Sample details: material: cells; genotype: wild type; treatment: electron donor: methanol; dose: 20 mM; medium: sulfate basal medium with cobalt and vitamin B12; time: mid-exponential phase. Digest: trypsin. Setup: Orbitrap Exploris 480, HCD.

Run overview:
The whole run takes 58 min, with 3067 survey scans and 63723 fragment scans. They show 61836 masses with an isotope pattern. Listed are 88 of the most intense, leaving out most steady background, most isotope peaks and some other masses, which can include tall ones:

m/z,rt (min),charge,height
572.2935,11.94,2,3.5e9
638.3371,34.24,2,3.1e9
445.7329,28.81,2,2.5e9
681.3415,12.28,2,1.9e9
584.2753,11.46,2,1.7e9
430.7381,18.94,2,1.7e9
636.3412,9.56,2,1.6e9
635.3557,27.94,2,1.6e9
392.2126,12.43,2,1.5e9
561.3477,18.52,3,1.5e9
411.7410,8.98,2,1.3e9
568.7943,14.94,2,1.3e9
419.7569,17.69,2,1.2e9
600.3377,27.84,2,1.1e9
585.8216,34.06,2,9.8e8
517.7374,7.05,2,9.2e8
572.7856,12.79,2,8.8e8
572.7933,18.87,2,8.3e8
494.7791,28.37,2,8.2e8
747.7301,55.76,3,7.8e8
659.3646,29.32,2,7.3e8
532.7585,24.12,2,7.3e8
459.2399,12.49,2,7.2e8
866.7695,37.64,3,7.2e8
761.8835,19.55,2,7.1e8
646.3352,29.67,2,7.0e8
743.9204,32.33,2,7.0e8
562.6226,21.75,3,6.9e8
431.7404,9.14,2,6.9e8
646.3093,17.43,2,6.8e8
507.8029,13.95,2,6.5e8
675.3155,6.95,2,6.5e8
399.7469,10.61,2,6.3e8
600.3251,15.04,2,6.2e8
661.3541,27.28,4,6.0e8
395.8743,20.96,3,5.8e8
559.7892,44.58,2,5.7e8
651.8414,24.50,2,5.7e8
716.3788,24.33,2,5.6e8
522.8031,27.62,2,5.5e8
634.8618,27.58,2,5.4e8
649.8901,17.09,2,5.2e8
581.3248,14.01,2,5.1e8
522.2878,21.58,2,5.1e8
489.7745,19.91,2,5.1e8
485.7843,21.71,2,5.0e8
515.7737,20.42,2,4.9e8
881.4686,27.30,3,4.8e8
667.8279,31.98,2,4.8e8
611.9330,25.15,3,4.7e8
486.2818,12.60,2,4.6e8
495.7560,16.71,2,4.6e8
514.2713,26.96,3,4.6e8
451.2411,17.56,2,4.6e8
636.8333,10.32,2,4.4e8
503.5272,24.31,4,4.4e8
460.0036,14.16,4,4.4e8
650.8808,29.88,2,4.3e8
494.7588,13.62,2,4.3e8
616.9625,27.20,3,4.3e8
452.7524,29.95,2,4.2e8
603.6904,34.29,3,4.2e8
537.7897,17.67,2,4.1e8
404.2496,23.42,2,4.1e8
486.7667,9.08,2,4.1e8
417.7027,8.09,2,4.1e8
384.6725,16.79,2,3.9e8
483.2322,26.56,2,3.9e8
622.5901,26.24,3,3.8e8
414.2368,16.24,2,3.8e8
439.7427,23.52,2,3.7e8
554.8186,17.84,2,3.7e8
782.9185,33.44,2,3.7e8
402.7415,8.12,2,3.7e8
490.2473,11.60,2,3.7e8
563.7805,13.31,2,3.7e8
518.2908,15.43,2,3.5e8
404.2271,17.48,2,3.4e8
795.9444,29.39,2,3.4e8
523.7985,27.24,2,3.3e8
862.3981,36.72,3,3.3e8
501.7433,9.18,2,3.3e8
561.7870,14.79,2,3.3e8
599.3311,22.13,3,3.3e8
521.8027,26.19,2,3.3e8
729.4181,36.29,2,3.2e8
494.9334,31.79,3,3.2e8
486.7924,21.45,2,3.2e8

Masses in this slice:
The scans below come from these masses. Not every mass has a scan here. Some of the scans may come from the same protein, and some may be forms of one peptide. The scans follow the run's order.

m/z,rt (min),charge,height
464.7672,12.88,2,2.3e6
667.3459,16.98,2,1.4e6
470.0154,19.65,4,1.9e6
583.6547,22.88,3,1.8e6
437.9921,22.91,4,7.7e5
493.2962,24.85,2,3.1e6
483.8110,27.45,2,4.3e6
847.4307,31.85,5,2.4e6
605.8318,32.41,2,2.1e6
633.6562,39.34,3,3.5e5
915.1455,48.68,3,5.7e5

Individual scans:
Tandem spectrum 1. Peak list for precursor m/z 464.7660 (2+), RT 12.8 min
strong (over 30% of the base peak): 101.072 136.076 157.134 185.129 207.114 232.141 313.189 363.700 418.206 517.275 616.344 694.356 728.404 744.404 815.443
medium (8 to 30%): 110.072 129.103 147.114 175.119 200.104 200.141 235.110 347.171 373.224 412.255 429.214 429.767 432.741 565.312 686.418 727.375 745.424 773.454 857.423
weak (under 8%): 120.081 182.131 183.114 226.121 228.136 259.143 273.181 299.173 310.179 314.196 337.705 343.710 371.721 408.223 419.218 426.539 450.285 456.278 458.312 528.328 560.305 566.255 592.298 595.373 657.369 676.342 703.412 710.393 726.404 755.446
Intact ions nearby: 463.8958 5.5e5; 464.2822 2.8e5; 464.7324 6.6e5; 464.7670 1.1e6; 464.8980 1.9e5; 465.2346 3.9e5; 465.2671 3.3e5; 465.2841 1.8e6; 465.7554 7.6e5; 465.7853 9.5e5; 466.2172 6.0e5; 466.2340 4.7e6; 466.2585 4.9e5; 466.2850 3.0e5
Call: IAQVVADGR - near certain
Protein: Protoporphyrinogen oxidase (C3Y92_18930, A0A4P6I568, Solidesulfovibrio carbinolicus)
Assignments: 101.07 is imm(Q), 157.13 is a2+, 175.12 is y1+, 185.13 is b2+, 200.10 is int(AQ), 200.14 is int(QV-CO), 228.14 is int(QV), 232.14 is y2+, 259.14 is y5++, 299.17 is int(AQV), 313.19 is b3+, 347.17 is y3+, 363.70 is y7-H2O++, 408.22 is y8++, 412.26 is b4+, 418.21 is y4+, 517.28 is y5+, 616.34 is y6+, 727.38 is y7-NH3+, 744.40 is y7+, 815.44 is y8+

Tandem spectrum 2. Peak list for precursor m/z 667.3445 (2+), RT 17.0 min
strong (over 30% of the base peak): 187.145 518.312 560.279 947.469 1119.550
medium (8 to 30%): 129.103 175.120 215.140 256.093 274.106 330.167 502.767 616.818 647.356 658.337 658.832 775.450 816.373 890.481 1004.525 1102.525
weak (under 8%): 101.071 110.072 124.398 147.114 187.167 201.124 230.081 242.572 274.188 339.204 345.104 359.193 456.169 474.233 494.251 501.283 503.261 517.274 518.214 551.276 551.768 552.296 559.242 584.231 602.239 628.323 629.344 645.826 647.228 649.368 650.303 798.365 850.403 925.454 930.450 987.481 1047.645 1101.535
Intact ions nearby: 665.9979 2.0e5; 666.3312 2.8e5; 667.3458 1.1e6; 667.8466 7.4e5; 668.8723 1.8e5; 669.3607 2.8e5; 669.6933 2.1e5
Call: TIDNDKEPFVR - near certain
Protein: Protoporphyrinogen oxidase (C3Y92_18930, A0A4P6I568, Solidesulfovibrio carbinolicus)
Assignments: 175.12 is y1+, 187.15 is a2+, 215.14 is b2+, 230.08 is int(DN), 274.19 is y2+, 330.17 is b3+, 345.10 is int(DND), 494.25 is y8-NH3++, 501.28 is y4-NH3+, 502.77 is y8++, 518.31 is y4+, 551.28 is y9-H2O++, 551.77 is y9-NH3++, 559.24 is b5+, 560.28 is y9++, 616.82 is y10++, 629.34 is y5-H2O+, 647.36 is y5+, 658.34 is p-H2O++, 658.83 is p-NH3++, 775.45 is y6+, 798.37 is b7-H2O+, 816.37 is b7+, 890.48 is y7+, 987.48 is y8-NH3+, 1004.53 is y8+, 1101.54 is y9-H2O+, 1102.53 is y9-NH3+, 1119.55 is y9+

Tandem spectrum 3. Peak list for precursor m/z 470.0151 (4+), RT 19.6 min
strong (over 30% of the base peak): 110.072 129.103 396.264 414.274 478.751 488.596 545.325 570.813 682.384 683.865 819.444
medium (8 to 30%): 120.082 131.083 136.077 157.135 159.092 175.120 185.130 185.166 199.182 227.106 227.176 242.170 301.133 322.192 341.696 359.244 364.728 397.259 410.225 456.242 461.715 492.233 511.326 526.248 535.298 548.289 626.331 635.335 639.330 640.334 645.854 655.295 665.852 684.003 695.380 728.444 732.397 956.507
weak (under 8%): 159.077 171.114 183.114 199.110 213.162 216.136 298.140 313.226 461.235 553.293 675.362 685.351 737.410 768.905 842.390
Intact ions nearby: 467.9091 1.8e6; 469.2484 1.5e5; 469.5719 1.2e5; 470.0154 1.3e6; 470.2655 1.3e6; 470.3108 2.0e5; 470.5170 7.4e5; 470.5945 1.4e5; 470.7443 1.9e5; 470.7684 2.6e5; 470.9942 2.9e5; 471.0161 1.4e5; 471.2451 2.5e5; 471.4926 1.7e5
Call: KALTPPEALHHHWLAR - near certain
Protein: Protoporphyrinogen oxidase (C3Y92_18930, A0A4P6I568, Solidesulfovibrio carbinolicus)
Assignments: 110.07 is imm(H), 157.14 is int(AL-CO), 159.09 is imm(W), 171.11 is int(TP-CO), 175.12 is y1+, 183.11 is b2-NH3+, 185.13 is int(AL), 199.11 is int(TP), 227.11 is int(PE), 298.14 is int(PEA), 313.23 is b3+, 322.19 is int(ALH), 341.70 is y5++, 359.24 is y3+, 396.26 is b4-H2O+, 410.23 is y6++, 414.27 is b4+, 456.24 is y11+++, 478.75 is y7++, 488.60 is y12+++, 511.33 is b5+, 535.30 is y8++, 545.33 is y4+, 548.29 is int(PEALH), 570.81 is y9++, 626.33 is y10-H2O++, 635.34 is y10++, 675.36 is y11-NH3++, 682.38 is y5+, 683.87 is y11++, 685.35 is int(PEALHH), 732.40 is y12++, 819.44 is y6+, 956.51 is y7+
Another precursor seems to contribute: HYPGAIIYSKEE, 3+, precursor 469.57. Ions: 301.13 is b2+, 492.23 is y4+, 526.25 is b5+, 639.33 is b6+, 655.30 is y5+

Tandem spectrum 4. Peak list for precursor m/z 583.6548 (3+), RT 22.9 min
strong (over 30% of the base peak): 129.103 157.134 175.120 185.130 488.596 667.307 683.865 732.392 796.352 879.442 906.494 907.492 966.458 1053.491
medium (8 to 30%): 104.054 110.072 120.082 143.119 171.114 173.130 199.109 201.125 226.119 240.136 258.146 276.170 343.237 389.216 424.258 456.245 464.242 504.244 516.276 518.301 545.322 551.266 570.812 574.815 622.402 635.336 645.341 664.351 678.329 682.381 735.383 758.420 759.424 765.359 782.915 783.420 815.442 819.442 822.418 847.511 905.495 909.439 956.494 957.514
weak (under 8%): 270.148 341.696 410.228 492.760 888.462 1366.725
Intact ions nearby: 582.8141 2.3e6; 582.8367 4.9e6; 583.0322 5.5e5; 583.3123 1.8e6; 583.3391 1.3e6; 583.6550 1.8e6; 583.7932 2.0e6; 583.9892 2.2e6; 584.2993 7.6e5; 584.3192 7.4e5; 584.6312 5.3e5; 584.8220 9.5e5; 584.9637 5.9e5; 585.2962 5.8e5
Against scan 3, this peptide measures about 128.09 Da lighter. Shared peaks include that scan's y6+, y6++, y7+, y9++, y10++, y11++, y12++ and y12+++.
Call: ALTPPEALHHHWLAR - near certain
Protein: Protoporphyrinogen oxidase (C3Y92_18930, A0A4P6I568, Solidesulfovibrio carbinolicus)
Assignments: 110.07 is imm(H), 157.13 is a2+, 175.12 is y1+, 185.13 is b2+, 341.70 is y5++, 410.23 is y6++, 488.60 is y12+++, 545.32 is y4+, 570.81 is y9++, 635.34 is y10++, 645.34 is int(PPEALH), 682.38 is y5+, 683.87 is y11++, 732.39 is y12++, 782.92 is y13++, 783.42 is y13++ M+1, 819.44 is y6+, 956.49 is y7+, 1366.73 is y11+

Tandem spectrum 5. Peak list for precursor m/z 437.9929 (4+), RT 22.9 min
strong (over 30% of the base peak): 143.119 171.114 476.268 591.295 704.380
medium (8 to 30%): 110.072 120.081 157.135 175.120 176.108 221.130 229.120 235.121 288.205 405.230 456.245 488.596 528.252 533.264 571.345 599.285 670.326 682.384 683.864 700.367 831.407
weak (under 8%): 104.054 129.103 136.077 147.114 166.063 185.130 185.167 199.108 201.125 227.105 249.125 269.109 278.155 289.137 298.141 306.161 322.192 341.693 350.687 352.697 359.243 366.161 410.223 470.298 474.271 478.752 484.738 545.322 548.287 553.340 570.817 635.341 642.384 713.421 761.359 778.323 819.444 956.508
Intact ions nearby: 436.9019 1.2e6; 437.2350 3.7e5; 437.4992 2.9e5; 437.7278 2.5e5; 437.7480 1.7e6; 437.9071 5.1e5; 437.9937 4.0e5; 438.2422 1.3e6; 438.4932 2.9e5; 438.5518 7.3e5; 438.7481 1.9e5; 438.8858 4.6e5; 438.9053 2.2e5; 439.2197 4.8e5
Same neutral mass as scan 4, at another charge and at about the same time. Shared peaks include that scan's y5++, y6+, y6++, y7+, y9++, y10++, y11++ and y12+++.
Call: ALTPPEALHHHWLAR - near certain
Protein: Protoporphyrinogen oxidase (C3Y92_18930, A0A4P6I568, Solidesulfovibrio carbinolicus)
Assignments: 110.07 is imm(H), 157.14 is a2+, 175.12 is y1+, 185.13 is b2+, 341.69 is y5++, 359.24 is y3+, 410.22 is y6++, 456.25 is y11+++, 478.75 is y7++, 488.60 is y12+++, 545.32 is y4+, 570.82 is y9++, 635.34 is y10++, 682.38 is y5+, 683.86 is y11++, 819.44 is y6+, 956.51 is y7+
Another precursor seems to contribute: AVIDAVMR, 2+, precursor 437.75. Ions: 171.11 is b2+, 306.16 is y2+, 405.23 is y3+, 476.27 is y4+, 591.30 is y5+, 704.38 is y6+

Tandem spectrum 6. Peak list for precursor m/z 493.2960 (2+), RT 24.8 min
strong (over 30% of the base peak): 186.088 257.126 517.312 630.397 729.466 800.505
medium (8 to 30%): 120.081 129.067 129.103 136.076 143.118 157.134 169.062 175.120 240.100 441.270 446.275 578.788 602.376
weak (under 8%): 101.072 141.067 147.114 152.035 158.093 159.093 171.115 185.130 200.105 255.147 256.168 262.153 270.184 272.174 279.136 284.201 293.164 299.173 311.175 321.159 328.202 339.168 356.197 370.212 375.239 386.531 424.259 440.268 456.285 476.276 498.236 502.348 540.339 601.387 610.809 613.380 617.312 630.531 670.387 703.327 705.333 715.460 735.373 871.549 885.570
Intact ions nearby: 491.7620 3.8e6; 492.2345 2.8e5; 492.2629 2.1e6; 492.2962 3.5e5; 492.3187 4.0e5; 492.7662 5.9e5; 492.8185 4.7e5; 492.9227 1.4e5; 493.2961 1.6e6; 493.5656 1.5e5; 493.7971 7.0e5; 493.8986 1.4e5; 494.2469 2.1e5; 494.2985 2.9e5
Call: GQAVLAALSR - near certain
Protein: Protoporphyrinogen oxidase (C3Y92_18930, A0A4P6I568, Solidesulfovibrio carbinolicus)
Assignments: 101.07 is imm(Q), 143.12 is int(AV-CO), 157.13 is int(LA-CO), 158.09 is a2+, 169.06 is b2-NH3+, 171.12 is int(AV), 175.12 is y1+, 185.13 is int(LA), 186.09 is b2+, 200.11 is int(QA), 240.10 is b3-NH3+, 256.17 is int(LAA), 257.13 is b3+, 262.15 is y2+, 284.20 is int(AVL), 299.17 is int(QAV), 328.20 is a4+, 339.17 is b4-NH3+, 356.20 is b4+, 375.24 is y3+, 446.28 is y4+, 517.31 is y5+, 630.40 is y6+, 729.47 is y7+, 800.51 is y8+

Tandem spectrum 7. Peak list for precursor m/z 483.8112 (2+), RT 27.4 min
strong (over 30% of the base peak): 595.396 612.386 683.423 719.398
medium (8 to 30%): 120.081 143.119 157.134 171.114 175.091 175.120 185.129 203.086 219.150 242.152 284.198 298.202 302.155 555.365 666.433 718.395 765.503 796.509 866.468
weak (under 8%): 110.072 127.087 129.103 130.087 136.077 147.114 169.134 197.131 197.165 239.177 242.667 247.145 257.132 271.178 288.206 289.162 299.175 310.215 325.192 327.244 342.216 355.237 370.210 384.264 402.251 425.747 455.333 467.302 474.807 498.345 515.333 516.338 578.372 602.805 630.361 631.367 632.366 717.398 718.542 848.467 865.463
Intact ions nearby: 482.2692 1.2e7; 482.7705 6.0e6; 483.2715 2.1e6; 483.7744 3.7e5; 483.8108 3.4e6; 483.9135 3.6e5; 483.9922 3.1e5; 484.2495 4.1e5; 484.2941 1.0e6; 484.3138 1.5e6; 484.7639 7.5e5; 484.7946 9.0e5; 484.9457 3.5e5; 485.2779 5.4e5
Call: GLLAGAPVIR - near certain
Protein: Protoporphyrinogen oxidase (C3Y92_18930, A0A4P6I568, Solidesulfovibrio carbinolicus)
Assignments: 143.12 is a2+, 157.13 is int(LA-CO), 169.13 is int(PV-CO), 171.11 is b2+, 175.12 is y1+, 185.13 is int(LA), 197.13 is int(PV), 242.15 is int(LAG), 271.18 is y2-NH3+, 284.20 is b3+, 288.21 is y2+, 310.22 is int(PVI), 325.19 is int(GAPV), 327.24 is a4+, 342.22 is y7++, 355.24 is b4+, 467.30 is y4-NH3+, 474.81 is p-H2O++, 555.37 is y5+, 612.39 is y6+, 683.42 is y7+, 796.51 is y8+

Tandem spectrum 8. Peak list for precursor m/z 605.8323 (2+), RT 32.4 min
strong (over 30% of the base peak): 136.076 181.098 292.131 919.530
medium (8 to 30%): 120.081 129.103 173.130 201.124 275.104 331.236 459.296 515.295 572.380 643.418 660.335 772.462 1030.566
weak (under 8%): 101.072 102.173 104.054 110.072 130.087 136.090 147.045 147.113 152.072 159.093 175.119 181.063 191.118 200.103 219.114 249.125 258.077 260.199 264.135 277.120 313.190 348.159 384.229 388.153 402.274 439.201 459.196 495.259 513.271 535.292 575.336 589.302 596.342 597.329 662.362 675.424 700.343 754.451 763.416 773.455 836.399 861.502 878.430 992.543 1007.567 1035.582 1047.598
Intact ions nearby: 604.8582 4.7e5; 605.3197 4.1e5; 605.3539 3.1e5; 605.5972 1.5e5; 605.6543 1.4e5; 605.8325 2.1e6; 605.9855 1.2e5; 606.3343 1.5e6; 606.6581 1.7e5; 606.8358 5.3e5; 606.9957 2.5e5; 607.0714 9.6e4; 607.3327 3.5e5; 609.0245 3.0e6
Call: YQFEALGAALK - near certain
Protein: Protoporphyrinogen oxidase (C3Y92_18930, A0A4P6I568, Solidesulfovibrio carbinolicus)
Assignments: 101.07 is imm(Q), 120.08 is imm(F), 129.10 is y1-H2O+, 130.09 is y1-NH3+, 136.08 is imm(Y), 147.11 is y1+, 200.10 is int(GAA), 249.13 is int(FE-CO), 260.20 is y2+, 264.14 is a2+, 275.10 is b2-NH3+, 277.12 is int(FE), 292.13 is b2+, 313.19 is int(ALGA), 331.24 is y3+, 348.16 is int(FEA), 402.27 is y4+, 439.20 is b3+, 459.30 is y5+, 515.30 is y10-H2O++, 572.38 is y6+, 643.42 is y7+, 754.45 is y8-H2O+, 772.46 is y8+, 919.53 is y9+, 1030.57 is y10-NH3+, 1047.60 is y10+

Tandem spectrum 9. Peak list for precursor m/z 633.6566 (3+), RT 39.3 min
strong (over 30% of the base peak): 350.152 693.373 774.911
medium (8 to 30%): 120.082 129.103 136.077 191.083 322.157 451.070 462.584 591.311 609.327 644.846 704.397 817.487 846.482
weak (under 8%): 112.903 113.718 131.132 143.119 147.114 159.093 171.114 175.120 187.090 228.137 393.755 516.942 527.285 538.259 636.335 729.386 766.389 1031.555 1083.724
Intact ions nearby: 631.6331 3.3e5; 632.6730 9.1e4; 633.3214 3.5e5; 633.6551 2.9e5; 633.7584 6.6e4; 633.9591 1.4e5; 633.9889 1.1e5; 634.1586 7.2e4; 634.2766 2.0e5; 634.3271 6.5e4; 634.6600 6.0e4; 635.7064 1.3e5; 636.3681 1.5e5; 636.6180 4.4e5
Call: YWYPAGGMADLAASLRR as its M+1 isotope - very likely
Protein: Protoporphyrinogen oxidase (C3Y92_18930, A0A4P6I568, Solidesulfovibrio carbinolicus)
Assignments: 136.08 is imm(Y), 159.09 is imm(W), 175.12 is y1+, 322.16 is a2+, 350.15 is b2+, 393.76 is y7++, 462.58 is y14+++, 516.94 is y15+++, 609.33 is y12++, 636.34 is y13-NH3++, 644.85 is y13++, 693.37 is y14++, 766.39 is y15-NH3++, 774.91 is y15++

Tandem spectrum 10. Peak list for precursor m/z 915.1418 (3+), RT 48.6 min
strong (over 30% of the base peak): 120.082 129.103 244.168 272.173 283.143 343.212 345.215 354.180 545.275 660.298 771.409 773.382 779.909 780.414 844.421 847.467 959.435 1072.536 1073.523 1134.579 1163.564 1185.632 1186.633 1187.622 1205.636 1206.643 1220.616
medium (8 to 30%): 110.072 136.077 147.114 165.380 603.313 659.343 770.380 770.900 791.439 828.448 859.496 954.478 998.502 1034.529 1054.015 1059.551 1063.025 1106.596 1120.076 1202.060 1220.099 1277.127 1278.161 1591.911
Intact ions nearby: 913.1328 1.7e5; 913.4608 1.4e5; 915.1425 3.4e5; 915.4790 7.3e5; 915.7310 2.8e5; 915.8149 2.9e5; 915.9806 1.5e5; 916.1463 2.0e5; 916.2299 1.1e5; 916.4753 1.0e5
Call: EITPAHVVWTAPANALLDALDSDAPR - near certain
Protein: Protoporphyrinogen oxidase (C3Y92_18930, A0A4P6I568, Solidesulfovibrio carbinolicus)
Assignments: 110.07 is imm(H), 272.17 is y2+, 283.14 is int(PAN), 343.21 is y3+, 354.18 is int(APAN), 545.28 is y5+, 603.31 is b11++, 660.30 is y6+, 770.90 is b15-H2O++, 771.41 is b15-NH3++, 773.38 is y7+, 779.91 is b15++, 780.41 is b15++ M+1, 844.42 is y8+, 847.47 is b8+, 959.44 is y9+, 998.50 is y19++, 1072.54 is y10+, 1134.58 is b10+, 1185.63 is y11+, 1186.63 is y11+ M+1, 1187.62 is b11-H2O+, 1205.64 is b11+, 1206.64 is b11+ M+1

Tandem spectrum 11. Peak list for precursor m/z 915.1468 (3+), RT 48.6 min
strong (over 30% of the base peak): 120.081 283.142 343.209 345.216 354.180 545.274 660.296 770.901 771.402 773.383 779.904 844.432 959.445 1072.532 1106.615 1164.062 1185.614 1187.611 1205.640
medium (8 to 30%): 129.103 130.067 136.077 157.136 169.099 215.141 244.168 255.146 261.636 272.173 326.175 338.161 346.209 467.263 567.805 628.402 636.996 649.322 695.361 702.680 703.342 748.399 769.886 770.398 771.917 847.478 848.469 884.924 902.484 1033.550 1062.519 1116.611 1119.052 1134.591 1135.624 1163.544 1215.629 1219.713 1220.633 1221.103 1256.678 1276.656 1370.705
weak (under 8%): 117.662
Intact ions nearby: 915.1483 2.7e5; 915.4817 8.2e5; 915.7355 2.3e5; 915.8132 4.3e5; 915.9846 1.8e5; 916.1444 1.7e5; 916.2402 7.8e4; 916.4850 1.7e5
Same precursor as scan 10 and at about the same time. Recurring here: that scan's y3+, y5+, y6+, y7+, y8+, y9+, y10+ and y11+.
Call: EITPAHVVWTAPANALLDALDSDAPR - near certain
Protein: Protoporphyrinogen oxidase (C3Y92_18930, A0A4P6I568, Solidesulfovibrio carbinolicus)
Assignments: 169.10 is int(PA), 215.14 is a2+, 255.15 is y2-NH3+, 272.17 is y2+, 283.14 is int(PAN), 326.18 is b3-H2O+, 343.21 is y3+, 354.18 is int(APAN), 467.26 is int(PANAL), 545.27 is y5+, 567.81 is b10++, 649.32 is b6+, 660.30 is y6+, 748.40 is b7+, 769.89 is y15++, 770.90 is b15-H2O++, 771.40 is b15-NH3++, 773.38 is y7+, 779.90 is b15++, 844.43 is y8+, 847.48 is b8+, 959.45 is y9+, 1033.55 is b9+, 1072.53 is y10+, 1134.59 is b10+, 1185.61 is y11+, 1187.61 is b11-H2O+, 1205.64 is b11+, 1276.66 is b25-NH3++, 1370.71 is y13+

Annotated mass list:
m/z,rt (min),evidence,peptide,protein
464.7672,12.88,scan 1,IAQVVADGR,Protoporphyrinogen oxidase (A0A4P6I568)
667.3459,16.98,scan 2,TIDNDKEPFVR,Protoporphyrinogen oxidase (A0A4P6I568)
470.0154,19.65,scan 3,KALTPPEALHHHWLAR,Protoporphyrinogen oxidase (A0A4P6I568)
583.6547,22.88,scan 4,ALTPPEALHHHWLAR,Protoporphyrinogen oxidase (A0A4P6I568)
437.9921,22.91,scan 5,ALTPPEALHHHWLAR,Protoporphyrinogen oxidase (A0A4P6I568)
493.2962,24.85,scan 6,GQAVLAALSR,Protoporphyrinogen oxidase (A0A4P6I568)
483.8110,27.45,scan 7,GLLAGAPVIR,Protoporphyrinogen oxidase (A0A4P6I568)
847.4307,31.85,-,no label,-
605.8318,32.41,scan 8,YQFEALGAALK,Protoporphyrinogen oxidase (A0A4P6I568)
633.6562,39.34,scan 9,YWYPAGGMADLAASLRR as its M+1 isotope,Protoporphyrinogen oxidase (A0A4P6I568)
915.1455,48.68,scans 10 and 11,EITPAHVVWTAPANALLDALDSDAPR,Protoporphyrinogen oxidase (A0A4P6I568)

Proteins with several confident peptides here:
- Scans 1, 2, 3, 4, 5, 6, 7, 8, 9, 10 and 11: 9 peptides of Protoporphyrinogen oxidase (C3Y92_18930, A0A4P6I568, Solidesulfovibrio carbinolicus). These scans cover residues 73-82, 111-121, 157-172, 176-186, 190-199, 204-220 and 245-279 of its 795 residues.